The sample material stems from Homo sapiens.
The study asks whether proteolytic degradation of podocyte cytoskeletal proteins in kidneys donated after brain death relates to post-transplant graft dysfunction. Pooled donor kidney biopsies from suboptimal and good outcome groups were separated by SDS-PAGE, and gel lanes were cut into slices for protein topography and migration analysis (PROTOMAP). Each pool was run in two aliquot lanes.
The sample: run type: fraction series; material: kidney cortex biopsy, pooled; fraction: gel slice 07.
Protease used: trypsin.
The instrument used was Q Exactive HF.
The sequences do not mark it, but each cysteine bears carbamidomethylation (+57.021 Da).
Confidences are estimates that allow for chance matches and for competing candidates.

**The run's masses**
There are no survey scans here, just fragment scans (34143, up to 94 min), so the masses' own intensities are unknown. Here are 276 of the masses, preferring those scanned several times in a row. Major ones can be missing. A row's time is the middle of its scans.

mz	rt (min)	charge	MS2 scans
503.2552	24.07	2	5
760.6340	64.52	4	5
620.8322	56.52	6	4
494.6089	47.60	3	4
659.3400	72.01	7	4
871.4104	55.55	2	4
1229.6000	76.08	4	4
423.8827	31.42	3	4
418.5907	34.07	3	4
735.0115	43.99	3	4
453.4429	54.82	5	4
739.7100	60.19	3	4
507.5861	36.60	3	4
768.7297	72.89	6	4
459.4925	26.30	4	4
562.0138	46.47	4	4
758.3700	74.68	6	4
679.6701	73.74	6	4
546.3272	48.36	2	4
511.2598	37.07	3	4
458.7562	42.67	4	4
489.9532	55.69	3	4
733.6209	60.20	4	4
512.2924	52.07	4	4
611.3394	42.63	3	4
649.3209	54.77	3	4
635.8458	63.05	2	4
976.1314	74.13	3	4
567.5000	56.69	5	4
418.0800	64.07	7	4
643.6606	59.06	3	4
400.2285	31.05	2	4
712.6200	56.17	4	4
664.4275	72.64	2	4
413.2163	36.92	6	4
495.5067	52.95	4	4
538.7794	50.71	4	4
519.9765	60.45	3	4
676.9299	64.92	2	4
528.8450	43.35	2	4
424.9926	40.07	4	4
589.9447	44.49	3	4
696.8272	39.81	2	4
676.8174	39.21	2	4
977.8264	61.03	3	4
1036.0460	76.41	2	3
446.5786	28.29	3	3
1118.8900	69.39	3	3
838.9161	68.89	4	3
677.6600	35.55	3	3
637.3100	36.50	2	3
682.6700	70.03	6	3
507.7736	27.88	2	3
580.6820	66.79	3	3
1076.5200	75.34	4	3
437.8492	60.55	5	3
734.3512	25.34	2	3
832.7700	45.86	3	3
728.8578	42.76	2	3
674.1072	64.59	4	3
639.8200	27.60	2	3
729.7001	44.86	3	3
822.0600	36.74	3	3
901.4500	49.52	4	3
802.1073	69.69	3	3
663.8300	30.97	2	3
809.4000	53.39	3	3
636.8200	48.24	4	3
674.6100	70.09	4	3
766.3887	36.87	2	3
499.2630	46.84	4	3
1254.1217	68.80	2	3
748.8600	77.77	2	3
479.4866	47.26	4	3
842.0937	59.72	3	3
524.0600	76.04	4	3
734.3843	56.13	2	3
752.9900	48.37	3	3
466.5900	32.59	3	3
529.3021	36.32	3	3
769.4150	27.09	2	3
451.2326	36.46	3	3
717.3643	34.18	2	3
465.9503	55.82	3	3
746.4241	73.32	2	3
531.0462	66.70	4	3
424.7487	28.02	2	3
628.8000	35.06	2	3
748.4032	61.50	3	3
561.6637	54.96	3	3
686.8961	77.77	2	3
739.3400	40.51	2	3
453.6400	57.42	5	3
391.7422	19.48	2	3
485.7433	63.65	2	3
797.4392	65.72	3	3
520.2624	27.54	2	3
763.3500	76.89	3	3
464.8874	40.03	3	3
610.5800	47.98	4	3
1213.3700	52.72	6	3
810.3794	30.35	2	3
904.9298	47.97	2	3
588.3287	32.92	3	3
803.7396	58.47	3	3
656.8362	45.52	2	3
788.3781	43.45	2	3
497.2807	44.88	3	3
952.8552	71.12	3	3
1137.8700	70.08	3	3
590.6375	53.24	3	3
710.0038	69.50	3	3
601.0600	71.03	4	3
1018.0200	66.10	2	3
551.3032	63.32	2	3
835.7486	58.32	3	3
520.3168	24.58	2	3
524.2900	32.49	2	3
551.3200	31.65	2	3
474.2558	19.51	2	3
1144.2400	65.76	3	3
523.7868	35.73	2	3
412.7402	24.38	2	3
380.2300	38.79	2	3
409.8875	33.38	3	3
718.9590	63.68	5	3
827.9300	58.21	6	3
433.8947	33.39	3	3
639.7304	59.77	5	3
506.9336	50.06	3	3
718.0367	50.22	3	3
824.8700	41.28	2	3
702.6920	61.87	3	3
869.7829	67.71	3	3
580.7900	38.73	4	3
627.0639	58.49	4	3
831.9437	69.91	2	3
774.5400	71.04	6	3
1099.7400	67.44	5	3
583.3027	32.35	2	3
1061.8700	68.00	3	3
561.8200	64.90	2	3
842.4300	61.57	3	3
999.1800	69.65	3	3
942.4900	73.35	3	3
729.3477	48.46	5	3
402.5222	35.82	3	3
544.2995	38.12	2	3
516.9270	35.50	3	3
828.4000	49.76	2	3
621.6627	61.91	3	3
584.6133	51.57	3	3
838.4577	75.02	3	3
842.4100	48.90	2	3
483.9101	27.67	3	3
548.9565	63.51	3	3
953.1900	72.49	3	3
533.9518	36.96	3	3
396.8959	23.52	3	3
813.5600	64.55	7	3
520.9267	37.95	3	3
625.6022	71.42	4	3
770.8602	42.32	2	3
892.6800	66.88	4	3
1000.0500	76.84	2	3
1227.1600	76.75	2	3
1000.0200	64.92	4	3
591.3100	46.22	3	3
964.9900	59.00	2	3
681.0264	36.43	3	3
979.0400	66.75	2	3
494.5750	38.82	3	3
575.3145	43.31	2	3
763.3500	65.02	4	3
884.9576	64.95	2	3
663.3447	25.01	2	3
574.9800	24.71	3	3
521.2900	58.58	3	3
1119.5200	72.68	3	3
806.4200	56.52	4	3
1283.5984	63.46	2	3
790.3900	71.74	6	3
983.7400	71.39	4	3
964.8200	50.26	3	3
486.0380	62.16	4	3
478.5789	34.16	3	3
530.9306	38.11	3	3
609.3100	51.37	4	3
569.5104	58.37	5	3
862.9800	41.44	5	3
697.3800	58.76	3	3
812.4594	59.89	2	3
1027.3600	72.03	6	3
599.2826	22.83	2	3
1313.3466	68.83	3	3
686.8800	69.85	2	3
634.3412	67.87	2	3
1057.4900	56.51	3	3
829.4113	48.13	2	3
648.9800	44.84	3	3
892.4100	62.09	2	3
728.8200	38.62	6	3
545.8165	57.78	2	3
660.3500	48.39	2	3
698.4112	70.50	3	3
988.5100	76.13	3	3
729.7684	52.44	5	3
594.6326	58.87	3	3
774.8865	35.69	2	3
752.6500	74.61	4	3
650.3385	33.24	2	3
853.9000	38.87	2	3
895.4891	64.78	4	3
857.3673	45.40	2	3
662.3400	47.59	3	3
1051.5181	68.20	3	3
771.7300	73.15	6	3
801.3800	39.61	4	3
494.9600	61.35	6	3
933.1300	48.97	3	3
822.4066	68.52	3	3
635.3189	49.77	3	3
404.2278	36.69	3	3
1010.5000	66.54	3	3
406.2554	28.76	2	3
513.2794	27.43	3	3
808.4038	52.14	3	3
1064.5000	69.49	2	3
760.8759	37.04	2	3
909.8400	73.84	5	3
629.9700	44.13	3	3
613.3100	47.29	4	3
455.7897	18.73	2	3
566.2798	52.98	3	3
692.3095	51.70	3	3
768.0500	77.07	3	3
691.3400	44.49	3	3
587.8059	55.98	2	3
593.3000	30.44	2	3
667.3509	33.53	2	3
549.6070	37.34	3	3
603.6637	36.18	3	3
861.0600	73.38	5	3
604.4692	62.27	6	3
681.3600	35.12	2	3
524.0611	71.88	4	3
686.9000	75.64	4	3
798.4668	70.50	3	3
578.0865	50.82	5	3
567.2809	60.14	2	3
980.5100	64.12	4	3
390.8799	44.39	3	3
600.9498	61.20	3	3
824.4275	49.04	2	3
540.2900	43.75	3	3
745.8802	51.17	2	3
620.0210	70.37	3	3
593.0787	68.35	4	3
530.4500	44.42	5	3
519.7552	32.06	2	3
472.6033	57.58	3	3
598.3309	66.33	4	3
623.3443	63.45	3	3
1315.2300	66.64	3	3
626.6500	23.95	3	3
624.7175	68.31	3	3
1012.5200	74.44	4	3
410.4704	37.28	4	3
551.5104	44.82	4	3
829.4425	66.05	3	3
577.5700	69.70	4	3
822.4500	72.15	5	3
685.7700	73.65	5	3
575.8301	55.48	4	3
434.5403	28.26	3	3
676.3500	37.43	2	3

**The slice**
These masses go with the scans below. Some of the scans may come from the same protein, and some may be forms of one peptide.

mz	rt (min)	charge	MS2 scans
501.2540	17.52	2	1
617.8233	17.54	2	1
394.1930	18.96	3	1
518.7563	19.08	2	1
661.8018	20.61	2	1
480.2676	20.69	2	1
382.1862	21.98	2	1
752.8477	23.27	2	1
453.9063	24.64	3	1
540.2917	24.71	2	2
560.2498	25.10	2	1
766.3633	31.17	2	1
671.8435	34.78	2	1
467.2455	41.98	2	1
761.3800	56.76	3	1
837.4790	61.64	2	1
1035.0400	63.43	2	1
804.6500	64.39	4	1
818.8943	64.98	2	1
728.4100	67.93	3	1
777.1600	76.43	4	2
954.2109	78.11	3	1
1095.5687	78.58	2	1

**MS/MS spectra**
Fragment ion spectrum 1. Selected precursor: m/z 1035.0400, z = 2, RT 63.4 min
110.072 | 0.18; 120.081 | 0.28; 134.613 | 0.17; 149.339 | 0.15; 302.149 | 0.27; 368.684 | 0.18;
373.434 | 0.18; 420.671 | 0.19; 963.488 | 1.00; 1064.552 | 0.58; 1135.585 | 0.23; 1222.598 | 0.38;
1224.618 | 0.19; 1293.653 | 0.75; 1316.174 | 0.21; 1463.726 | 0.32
First choice: none found

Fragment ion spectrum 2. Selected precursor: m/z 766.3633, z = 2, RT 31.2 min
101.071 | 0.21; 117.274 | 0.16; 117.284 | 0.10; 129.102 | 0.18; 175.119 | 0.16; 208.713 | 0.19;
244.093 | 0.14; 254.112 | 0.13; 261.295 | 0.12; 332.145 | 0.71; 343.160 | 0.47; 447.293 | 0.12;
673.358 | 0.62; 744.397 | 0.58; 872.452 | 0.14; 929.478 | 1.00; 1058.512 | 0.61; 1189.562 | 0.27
First choice: VDQMEGGAAGPSASVR (0.90)
From: SUN domain-containing protein 1 (SUN1, O94901)
Assigned peaks: Imm-Q = 101.071; y1 = 175.119; DQ internal = 244.093; b3 = 343.160; y7 = 673.358; y8 = 744.397; y10 = 872.452; y11 = 929.478; y12 = 1058.512; y13 = 1189.562

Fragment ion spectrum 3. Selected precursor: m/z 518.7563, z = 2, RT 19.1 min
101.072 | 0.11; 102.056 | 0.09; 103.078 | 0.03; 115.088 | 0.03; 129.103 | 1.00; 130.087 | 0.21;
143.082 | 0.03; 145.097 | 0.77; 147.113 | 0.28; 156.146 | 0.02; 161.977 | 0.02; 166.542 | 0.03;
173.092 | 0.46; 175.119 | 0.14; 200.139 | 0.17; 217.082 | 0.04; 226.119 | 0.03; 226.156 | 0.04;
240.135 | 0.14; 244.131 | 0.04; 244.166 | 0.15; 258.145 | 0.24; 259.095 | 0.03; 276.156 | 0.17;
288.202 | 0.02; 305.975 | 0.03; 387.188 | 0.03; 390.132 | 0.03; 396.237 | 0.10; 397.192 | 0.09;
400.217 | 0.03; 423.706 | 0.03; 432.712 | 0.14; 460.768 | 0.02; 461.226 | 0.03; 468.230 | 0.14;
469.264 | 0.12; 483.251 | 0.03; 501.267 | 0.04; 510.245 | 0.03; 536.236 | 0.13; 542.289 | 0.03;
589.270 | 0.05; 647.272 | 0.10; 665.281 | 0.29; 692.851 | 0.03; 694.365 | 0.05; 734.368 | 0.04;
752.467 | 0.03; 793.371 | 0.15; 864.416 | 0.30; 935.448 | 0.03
First choice: TAAKEMEEK (0.90)
From: Ankycorbin (RAI14, Q9P0K7)
Assigned peaks: Imm-E = 102.056; AA-CO internal = 115.088; y1-H2O = 129.103; y1-NH3 = 130.087; AA internal = 143.082; a2 = 145.097; y1 = 147.113; b2 = 173.092; AK internal = 200.139; b3-H2O = 226.119; b3 = 244.131; y2-H2O = 258.145; EE internal = 259.095; y2 = 276.156; y3-H2O = 387.188; EME internal = 390.132; y6++ = 397.192; AAKE internal = 400.217; y7-H2O++ = 423.706; y7++ = 432.712; y8++ = 468.230; b5-H2O = 483.251; b5 = 501.267; precursor-NH3++ = 510.245; y4 = 536.236; y5-H2O = 647.272; y5 = 665.281; y6 = 793.371; y7 = 864.416; y8 = 935.448

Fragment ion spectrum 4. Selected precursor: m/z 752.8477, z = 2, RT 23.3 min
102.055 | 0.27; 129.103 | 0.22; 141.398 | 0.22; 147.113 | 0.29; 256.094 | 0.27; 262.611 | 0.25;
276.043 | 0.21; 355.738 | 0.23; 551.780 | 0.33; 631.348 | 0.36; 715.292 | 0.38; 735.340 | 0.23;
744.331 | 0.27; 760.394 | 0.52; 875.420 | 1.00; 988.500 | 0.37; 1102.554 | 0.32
First choice: GSEENLDEAREQK (0.99)
From: Alpha-adducin (ADD1, P35611)
Assigned peaks: Imm-E = 102.055; y1-H2O = 129.103; y1 = 147.113; b3-H2O = 256.094; y9++ = 551.780; y5 = 631.348; precursor-NH3++ = 744.331; y6 = 760.394; y7 = 875.420; y8 = 988.500; y9 = 1102.554

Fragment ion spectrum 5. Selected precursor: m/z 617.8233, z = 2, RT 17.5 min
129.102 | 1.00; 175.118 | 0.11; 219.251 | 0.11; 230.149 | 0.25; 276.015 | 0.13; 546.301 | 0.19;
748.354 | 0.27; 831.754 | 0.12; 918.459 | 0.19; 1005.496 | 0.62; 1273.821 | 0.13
First choice: TKSAVSDKQDR (0.99)
From: Heat shock 70 kDa protein 4L (HSPA4L, O95757)
Assigned peaks: y1 = 175.118; b2 = 230.149; y4 = 546.301; y6 = 748.354; y8 = 918.459; y9 = 1005.496

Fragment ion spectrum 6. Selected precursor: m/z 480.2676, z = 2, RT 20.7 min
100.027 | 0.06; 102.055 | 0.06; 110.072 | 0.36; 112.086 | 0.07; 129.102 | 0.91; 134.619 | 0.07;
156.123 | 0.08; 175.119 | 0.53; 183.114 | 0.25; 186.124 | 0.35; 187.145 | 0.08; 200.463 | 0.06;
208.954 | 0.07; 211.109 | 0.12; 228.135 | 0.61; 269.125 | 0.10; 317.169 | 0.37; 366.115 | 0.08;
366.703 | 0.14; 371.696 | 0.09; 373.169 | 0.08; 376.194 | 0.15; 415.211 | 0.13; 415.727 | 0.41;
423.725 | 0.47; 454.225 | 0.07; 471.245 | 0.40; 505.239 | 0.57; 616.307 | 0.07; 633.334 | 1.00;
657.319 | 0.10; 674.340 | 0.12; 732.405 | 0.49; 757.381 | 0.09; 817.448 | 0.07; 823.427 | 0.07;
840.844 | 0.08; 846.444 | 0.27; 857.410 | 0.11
First choice: INVKENSR (0.99)
From: Heat shock 70 kDa protein 4L (HSPA4L, O95757)
Assigned peaks: Imm-E = 102.055; Imm-R-NH3 = 112.086; y1 = 175.119; b2-NH3 = 211.109; b2 = 228.135; y5++ = 317.169; y6++ = 366.703; y3 = 376.194; y7-NH3++ = 415.211; y7++ = 423.725; y4 = 505.239; y5-NH3 = 616.307; y5 = 633.334; y6 = 732.405; y7 = 846.444

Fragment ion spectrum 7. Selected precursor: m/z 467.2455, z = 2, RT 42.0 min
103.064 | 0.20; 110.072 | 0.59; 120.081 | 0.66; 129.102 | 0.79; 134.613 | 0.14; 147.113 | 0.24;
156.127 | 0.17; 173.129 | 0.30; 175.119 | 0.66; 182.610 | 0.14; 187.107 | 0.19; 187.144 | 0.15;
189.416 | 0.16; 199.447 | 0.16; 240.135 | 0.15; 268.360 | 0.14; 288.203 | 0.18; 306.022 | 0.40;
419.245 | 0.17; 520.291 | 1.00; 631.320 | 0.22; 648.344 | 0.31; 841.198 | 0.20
First choice: GDLQTMLR (0.95)
From: SUN domain-containing protein 1 (SUN1, O94901)
Assigned peaks: y1 = 175.119; y2 = 288.203; y3 = 419.245; y4 = 520.291; y5-NH3 = 631.320; y5 = 648.344

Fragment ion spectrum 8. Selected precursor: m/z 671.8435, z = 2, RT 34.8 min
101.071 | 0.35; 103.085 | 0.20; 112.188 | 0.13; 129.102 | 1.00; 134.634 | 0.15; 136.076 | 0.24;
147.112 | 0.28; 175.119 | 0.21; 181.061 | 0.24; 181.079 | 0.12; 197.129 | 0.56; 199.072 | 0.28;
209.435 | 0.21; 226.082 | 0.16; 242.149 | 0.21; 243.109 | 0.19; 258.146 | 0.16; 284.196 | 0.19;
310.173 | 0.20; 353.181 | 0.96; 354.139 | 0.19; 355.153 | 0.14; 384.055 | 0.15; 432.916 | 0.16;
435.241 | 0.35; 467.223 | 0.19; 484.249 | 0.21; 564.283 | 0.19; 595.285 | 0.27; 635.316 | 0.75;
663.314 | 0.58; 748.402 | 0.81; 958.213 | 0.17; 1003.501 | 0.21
First choice: [Gln->pyro-Glu]-QLQNQLAECKK (0.99)
From: Ankycorbin (RAI14, Q9P0K7)
Assigned peaks: Imm-Q = 101.071; y1-H2O = 129.102; y1 = 147.112; a2 = 197.129; LQ internal = 242.149; QN internal = 243.109; b3 = 353.181; y3 = 435.241; b4 = 467.223; LQNQ internal = 484.249; y4 = 564.283; b5 = 595.285; y5 = 635.316; y6 = 748.402

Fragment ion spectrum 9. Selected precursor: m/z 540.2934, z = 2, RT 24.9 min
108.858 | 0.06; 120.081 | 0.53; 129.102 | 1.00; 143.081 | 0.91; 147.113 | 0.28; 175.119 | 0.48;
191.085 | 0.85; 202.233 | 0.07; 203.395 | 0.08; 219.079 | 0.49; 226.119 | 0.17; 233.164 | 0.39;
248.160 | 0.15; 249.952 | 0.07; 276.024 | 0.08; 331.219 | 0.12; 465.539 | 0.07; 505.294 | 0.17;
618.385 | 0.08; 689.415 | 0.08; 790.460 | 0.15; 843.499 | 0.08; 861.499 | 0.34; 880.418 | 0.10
First choice: SMATAIKETK (0.99)
From: Prominin-1 (PROM1, O43490)
Assigned peaks: y1-H2O = 129.102; y1 = 147.113; a2 = 191.085; b2 = 219.079; y2 = 248.160; y4 = 505.294; y5 = 618.385; y6 = 689.415; y7 = 790.460; y8-H2O = 843.499; y8 = 861.499

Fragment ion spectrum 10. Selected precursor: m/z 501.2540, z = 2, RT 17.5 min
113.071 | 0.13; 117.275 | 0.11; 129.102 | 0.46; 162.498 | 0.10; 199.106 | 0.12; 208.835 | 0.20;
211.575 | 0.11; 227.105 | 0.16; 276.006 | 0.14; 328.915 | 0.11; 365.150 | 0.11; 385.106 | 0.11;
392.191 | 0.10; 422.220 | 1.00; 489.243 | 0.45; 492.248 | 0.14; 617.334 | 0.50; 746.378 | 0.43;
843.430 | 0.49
First choice: GTPEKANER (0.99)
From: Band 4.1-like protein 1 (EPB41L1, Q9H4G0)
Assigned peaks: TP internal = 199.106; PE internal = 227.105; y7++ = 422.220; y4 = 489.243; precursor-H2O++ = 492.248; y5 = 617.334; y6 = 746.378; y7 = 843.430

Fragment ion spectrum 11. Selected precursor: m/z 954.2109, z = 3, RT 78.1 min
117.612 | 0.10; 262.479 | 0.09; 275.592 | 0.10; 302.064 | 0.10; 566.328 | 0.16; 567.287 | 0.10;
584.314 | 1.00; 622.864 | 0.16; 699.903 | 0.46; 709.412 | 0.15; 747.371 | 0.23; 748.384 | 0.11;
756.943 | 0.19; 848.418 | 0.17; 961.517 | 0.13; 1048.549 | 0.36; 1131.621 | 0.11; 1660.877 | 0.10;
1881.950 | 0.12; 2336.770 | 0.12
First choice: LLATSKPVYSALATLVLASITYPPSAGR (0.90)
From: Chloride channel protein ClC-Kb (CLCNKB, P51801)
Assigned peaks: b11++ = 566.328; y6-NH3 = 567.287; y6 = 584.314; b12++ = 622.864; b14-H2O++ = 699.903; y7 = 747.371; b15-NH3++ = 756.943; y8 = 848.418; y9 = 961.517; y10 = 1048.549; b11 = 1131.621

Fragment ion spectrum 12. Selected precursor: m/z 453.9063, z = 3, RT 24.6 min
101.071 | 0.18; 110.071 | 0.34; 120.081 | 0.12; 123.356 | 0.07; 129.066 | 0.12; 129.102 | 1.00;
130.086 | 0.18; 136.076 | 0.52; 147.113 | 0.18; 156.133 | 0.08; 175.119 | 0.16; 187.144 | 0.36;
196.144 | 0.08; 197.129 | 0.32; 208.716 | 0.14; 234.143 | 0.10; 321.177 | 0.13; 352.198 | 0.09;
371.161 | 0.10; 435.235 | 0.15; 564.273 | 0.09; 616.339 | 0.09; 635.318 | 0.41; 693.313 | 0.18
Compared with scan 8, the neutral mass is about 17.02 Da heavier. Recurring here: that scan's y1, y3, y4 and y5.
First choice: QLQNQLAECKK (0.99)
From: Ankycorbin (RAI14, Q9P0K7)
Assigned peaks: a1 = 101.071; y1-H2O = 129.102; y1-NH3 = 130.086; y1 = 147.113; b3-H2O = 352.198; y3 = 435.235; y4 = 564.273; y10++ = 616.339; y5 = 635.318

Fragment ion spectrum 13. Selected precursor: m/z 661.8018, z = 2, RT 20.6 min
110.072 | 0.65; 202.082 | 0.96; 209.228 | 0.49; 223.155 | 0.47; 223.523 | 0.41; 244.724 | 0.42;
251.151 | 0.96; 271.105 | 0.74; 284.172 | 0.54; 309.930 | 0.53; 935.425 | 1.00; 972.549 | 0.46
First choice: NSSVNEGSTYHK (0.90)
From: Protein phosphatase 1 regulatory subunit 12A (PPP1R12A, O14974)
Assigned peaks: Imm-H = 110.072; b2 = 202.082; b3-H2O = 271.105; y2 = 284.172; y8 = 935.425

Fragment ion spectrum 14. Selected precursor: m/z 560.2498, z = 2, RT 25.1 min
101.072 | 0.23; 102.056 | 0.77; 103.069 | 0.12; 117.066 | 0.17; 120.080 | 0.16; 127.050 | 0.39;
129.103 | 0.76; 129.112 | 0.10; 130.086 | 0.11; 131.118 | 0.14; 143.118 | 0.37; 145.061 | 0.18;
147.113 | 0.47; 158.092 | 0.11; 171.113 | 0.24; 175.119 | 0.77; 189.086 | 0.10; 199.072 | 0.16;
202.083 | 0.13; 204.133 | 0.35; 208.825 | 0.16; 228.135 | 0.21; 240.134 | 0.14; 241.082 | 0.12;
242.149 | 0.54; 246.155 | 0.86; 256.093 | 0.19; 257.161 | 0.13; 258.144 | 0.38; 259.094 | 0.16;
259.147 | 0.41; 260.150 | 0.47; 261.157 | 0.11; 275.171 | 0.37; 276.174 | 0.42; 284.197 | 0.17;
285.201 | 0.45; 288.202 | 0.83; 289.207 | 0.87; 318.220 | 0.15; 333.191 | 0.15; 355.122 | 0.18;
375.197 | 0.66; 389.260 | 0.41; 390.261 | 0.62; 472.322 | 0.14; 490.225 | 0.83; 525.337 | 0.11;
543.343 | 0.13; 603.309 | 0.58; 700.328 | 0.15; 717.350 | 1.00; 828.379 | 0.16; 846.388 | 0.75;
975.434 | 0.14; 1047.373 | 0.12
Compared with scan 4, this peptide measures about 385.20 Da lighter. Shifted by that mass: that scan's y5 to 246.155 (y2 here), y6 to 375.197 (y3 here), y7 to 490.225 (y4 here), y8 to 603.309 (y5 here), y9 to 717.350 (y6 here).
First choice: GSEENLDEAR (0.99)
From: Alpha-adducin (ADD1, P35611)
Assigned peaks: Imm-E = 102.056; a2 = 117.066; b2-H2O = 127.050; Imm-R = 129.112; b2 = 145.061; y1-NH3 = 158.092; y1 = 175.119; y2 = 246.155; b3-H2O = 256.093; y3 = 375.197; y4 = 490.225; y5 = 603.309; y6-NH3 = 700.328; y6 = 717.350; y7-H2O = 828.379; y7 = 846.388; y8 = 975.434

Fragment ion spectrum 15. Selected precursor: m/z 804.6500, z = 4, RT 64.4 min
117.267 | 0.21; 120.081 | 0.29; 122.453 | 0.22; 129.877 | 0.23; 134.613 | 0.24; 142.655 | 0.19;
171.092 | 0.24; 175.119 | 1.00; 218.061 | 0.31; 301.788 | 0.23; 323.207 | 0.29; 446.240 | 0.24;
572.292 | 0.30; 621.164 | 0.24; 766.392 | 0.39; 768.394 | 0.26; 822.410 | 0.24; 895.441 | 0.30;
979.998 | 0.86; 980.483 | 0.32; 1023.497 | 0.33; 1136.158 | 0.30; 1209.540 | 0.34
First choice: SRSPGSPVGEGTGSPPKWQIGEQEFEALMR at M+1 (0.60); else none of these (0.40)
From: Alpha-adducin (ADD1, P35611), if the peptide is right
Assigned peaks: Imm-F = 120.081; y1 = 175.119; PPK internal = 323.207; y6 = 766.392; b8 = 768.394; y7 = 895.441; y16++ = 979.998; y8 = 1023.497; y10 = 1209.540

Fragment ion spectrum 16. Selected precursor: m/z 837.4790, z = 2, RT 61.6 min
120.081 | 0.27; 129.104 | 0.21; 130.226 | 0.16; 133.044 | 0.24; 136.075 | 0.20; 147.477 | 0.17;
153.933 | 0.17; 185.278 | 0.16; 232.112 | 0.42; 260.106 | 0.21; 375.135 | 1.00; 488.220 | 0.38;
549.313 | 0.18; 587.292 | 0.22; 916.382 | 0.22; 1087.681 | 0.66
First choice: CVDLVVSELATVIKK (0.90)
From: Isoform 3 of Dynamin-2 (DNM2, P50570-3)
Assigned peaks: y1-H2O = 129.104; a1 = 133.044; a2 = 232.112; b2 = 260.106; b3 = 375.135; b4 = 488.220; b5 = 587.292; y10 = 1087.681

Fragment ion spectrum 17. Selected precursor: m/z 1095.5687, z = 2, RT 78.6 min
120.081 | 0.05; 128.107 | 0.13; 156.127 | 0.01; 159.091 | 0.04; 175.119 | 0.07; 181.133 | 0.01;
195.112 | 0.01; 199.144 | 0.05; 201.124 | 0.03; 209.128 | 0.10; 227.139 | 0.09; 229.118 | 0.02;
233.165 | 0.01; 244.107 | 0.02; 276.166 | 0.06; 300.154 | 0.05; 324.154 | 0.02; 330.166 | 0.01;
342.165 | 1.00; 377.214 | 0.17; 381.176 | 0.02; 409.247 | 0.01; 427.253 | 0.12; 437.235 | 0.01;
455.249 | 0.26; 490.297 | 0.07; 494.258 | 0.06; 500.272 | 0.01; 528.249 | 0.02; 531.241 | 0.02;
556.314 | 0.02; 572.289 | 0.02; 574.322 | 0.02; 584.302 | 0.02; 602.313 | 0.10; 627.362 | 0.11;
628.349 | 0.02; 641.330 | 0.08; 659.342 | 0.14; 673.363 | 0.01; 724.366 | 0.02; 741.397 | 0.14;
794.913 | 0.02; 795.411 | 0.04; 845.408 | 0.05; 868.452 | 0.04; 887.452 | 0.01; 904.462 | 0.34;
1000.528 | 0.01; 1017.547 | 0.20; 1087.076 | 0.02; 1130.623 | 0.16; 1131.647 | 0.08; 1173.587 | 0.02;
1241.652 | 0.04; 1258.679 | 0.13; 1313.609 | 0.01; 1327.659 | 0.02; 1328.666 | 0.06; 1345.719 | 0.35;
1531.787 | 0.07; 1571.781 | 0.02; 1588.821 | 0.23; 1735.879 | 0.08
First choice: [Acetyl]-LADLFGWSQLIYNHITTR (0.85); else none of these (0.15)
From: Alpha-adducin (ADD1, P35611)
Assigned peaks: Imm-F = 120.081; a1 = 128.107; Imm-W = 159.091; y1 = 175.119; a2 = 199.144; DL-CO internal = 201.124; b2-H2O = 209.128; b2 = 227.139; DL internal = 229.118; GW internal = 244.107; y2 = 276.166; ADL internal = 300.154; b3-H2O = 324.154; b3 = 342.165; y3 = 377.214; a4 = 427.253; b4-H2O = 437.235; b4 = 455.249; y4 = 490.297; a5 = 574.322; b5-H2O = 584.302; b5 = 602.313; y5 = 627.362; b6-H2O = 641.330; b6 = 659.342; y11++ = 673.363; y6-NH3 = 724.366; y6 = 741.397; y13++ = 794.913; b7 = 845.408; y14++ = 868.452; y7 = 904.462; y8-NH3 = 1000.528; y8 = 1017.547; y9 = 1130.623; b10 = 1173.587; y10-NH3 = 1241.652; y10 = 1258.679; y11 = 1345.719; y12 = 1531.787; y13-NH3 = 1571.781; y13 = 1588.821; y14 = 1735.879

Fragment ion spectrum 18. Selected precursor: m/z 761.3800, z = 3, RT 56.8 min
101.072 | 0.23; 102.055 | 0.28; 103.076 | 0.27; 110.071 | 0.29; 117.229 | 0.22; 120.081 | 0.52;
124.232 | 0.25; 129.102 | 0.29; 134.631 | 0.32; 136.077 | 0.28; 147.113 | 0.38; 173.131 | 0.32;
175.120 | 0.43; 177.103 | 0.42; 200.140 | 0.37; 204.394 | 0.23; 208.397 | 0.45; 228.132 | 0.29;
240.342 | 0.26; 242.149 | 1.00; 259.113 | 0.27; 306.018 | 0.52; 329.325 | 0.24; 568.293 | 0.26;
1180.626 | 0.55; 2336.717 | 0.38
First choice: not identified

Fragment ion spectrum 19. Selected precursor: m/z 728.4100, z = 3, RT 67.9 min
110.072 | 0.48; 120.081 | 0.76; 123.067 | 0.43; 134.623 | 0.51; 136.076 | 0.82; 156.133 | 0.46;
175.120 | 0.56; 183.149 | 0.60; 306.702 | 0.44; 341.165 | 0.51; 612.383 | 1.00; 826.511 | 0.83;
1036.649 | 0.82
First choice: DLSVKYPEDVPITLPNLLR at M+1 (0.60); else none of these (0.40)
From: Thioredoxin domain-containing protein 11 (TXNDC11, Q6PKC3), if the peptide is right
Assigned peaks: Imm-Y = 136.076; y1 = 175.120; y5 = 612.383; y7 = 826.511; y9 = 1036.649

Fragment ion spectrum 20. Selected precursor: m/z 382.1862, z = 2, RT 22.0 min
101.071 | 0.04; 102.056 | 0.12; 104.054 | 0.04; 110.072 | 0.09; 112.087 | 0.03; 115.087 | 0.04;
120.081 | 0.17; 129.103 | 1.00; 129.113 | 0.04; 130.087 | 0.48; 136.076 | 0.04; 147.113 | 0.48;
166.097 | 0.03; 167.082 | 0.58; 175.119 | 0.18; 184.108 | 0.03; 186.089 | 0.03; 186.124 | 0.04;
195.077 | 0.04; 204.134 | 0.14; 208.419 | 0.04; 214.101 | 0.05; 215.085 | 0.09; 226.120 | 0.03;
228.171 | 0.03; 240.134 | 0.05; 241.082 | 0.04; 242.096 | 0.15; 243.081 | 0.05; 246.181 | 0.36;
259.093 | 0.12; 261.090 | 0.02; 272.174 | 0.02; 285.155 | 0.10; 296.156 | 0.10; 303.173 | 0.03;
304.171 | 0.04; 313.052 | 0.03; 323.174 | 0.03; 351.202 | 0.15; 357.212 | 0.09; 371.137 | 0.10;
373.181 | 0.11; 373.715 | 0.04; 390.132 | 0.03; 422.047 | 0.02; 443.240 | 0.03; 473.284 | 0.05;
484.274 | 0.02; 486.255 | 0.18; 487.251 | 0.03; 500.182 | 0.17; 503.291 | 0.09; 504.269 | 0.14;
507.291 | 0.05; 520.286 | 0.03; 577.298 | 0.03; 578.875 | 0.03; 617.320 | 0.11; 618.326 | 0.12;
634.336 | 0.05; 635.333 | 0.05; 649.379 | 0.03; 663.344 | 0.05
First choice: MEEAVGK (0.85); else none of these (0.15)
From: Protein ARK2N (ARK2N, Q96B23)
Assigned peaks: Imm-E = 102.056; Imm-M = 104.054; y1-H2O = 129.103; y1-NH3 = 130.087; y1 = 147.113; y2-H2O = 186.124; y2 = 204.134; b2-H2O = 243.081; b2 = 261.090; y4-NH3 = 357.212; precursor-H2O++ = 373.181; b3 = 390.132; y5-NH3 = 486.255

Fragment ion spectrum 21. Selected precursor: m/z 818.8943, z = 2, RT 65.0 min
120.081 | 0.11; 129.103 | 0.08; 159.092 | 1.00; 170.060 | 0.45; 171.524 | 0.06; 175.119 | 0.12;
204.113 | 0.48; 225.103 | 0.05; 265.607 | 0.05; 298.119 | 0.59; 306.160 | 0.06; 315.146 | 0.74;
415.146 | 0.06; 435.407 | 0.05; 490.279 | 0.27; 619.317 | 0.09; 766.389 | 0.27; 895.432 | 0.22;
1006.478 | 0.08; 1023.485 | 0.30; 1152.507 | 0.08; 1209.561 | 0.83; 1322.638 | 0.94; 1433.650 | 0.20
First choice: WQIGEQEFEALMR (0.99)
From: Alpha-adducin (ADD1, P35611)
Assigned peaks: Imm-F = 120.081; Imm-W = 159.092; y1 = 175.119; b2-NH3 = 298.119; y2 = 306.160; b2 = 315.146; y4 = 490.279; y5 = 619.317; y6 = 766.389; y7 = 895.432; y8-NH3 = 1006.478; y8 = 1023.485; y10 = 1209.561; y11 = 1322.638; y12-NH3 = 1433.650

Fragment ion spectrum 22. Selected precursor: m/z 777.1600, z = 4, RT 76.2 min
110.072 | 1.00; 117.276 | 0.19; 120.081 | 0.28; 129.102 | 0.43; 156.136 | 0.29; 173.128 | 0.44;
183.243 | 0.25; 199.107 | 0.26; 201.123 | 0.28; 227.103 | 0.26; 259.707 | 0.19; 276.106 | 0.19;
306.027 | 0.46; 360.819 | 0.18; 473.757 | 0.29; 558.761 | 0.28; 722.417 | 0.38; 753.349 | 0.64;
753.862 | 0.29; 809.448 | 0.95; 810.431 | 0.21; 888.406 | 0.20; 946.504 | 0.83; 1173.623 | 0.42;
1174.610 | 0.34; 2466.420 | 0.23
First choice: LSPETSLHEAHNLFELLNLHSLFVTSR at M+1 (0.45); else LSPETSLHEAHN[Deamidated]LFELLNLHSLFVTSR (0.10); else LSPETSLHEAHNLFELLN[Deamidated]LHSLFVTSR (0.05); else none of these (0.40)
The extra dalton could be deamidation or an isotope peak.
From: Chloride channel protein ClC-Kb (CLCNKB, P51801), if the peptide is right
Assigned peaks, assuming the first: Imm-H = 110.072; Imm-F = 120.081; a2 = 173.128; PE-CO internal = 199.107; b2 = 201.123; PE internal = 227.103; y8++ = 473.757; y6 = 722.417; y7 = 809.448; y8 = 946.504; y10 = 1173.623

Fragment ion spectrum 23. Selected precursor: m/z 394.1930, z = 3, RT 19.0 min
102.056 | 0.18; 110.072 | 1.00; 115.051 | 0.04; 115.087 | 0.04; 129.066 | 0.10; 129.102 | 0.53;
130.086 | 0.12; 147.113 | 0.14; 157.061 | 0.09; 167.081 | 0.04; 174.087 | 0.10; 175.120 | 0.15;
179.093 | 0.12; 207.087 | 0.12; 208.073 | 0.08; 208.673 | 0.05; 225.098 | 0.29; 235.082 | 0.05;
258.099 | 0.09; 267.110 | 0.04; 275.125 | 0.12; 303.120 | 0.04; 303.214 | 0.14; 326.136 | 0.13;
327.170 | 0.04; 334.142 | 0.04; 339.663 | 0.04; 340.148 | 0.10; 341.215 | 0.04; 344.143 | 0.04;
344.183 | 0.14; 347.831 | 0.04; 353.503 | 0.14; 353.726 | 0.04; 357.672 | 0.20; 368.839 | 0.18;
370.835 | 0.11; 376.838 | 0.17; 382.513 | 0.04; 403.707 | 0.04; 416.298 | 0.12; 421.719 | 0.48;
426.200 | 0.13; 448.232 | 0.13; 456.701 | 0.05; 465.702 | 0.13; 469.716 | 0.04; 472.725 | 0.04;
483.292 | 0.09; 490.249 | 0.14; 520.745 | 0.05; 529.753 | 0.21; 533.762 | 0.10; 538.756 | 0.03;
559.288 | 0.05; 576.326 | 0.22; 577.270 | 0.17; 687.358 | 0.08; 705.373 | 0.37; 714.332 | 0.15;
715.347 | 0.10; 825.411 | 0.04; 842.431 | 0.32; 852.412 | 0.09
First choice: NSHHECIRK (0.99)
From: Ankycorbin (RAI14, Q9P0K7)
Assigned peaks: Imm-E = 102.056; Imm-H = 110.072; y1-H2O = 129.102; y1-NH3 = 130.086; y1 = 147.113; a2 = 174.087; SH-H2O internal = 207.087; SH internal = 225.098; HE internal = 267.110; HH internal = 275.125; y2 = 303.214; y7+++ = 327.170; y5-H2O++ = 344.183; y3 = 416.298; y6++ = 421.719; y7++ = 490.249; y8++ = 533.762; y4 = 576.326; y5-H2O = 687.358; y5 = 705.373; y6-NH3 = 825.411; y6 = 842.431

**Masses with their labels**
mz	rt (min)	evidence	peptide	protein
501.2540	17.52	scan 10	GTPEKANER	EPB41L1
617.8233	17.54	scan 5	TKSAVSDKQDR	HSPA4L
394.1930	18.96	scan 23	NSHHECIRK	RAI14
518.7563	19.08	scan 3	TAAKEMEEK	RAI14
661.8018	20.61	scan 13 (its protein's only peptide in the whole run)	NSSVNEGSTYHK	PPP1R12A (rests on one peptide)
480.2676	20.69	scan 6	INVKENSR	HSPA4L
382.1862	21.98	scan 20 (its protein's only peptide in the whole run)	MEEAVGK	ARK2N (rests on one peptide)
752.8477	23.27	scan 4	GSEENLDEAREQK	ADD1
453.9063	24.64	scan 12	QLQNQLAECKK	RAI14
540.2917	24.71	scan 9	SMATAIKETK	PROM1
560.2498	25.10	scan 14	GSEENLDEAR	ADD1
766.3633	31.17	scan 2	VDQMEGGAAGPSASVR	SUN1
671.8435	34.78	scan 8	[Gln->pyro-Glu]-QLQNQLAECKK	RAI14
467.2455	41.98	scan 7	GDLQTMLR	SUN1
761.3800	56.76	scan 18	not assigned	-
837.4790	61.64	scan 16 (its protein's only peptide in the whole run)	CVDLVVSELATVIKK	DNM2 (rests on one peptide)
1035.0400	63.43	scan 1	not assigned	-
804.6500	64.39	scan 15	SRSPGSPVGEGTGSPPKWQIGEQEFEALMR at M+1 (uncertain)	ADD1, if the peptide is right
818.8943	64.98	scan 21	WQIGEQEFEALMR	ADD1
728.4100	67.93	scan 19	DLSVKYPEDVPITLPNLLR at M+1 (uncertain)	TXNDC11, if the peptide is right
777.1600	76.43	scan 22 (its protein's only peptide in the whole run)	LSPETSLHEAHNLFELLNLHSLFVTSR at M+1 (only a guess)	CLCNKB, if the peptide is right (rests on one peptide)
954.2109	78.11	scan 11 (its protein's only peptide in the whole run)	LLATSKPVYSALATLVLASITYPPSAGR	CLCNKB (rests on one peptide)
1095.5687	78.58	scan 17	[Acetyl]-LADLFGWSQLIYNHITTR	ADD1

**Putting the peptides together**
- Scans 2 and 7: 2 peptides of SUN domain-containing protein 1 (SUN1, O94901). These scans cover residues 397-412 and 545-552 of its 785 residues.
- Scans 3, 8, 12 and 23: 3 peptides of Ankycorbin (RAI14, Q9P0K7). These scans cover residues 96-104, 742-750 and 927-937 of its 980 residues.
- Scans 4, 14, 17 and 21: 4 peptides of Alpha-adducin (ADD1, P35611). These scans cover residues 155-172, 370-382 and 585-597 of its 737 residues. Scan 15 may belong here too.
- Scans 5 and 6: 2 peptides of Heat shock 70 kDa protein 4L (HSPA4L, O95757). These scans cover residues 254-261 and 557-567 of its 839 residues.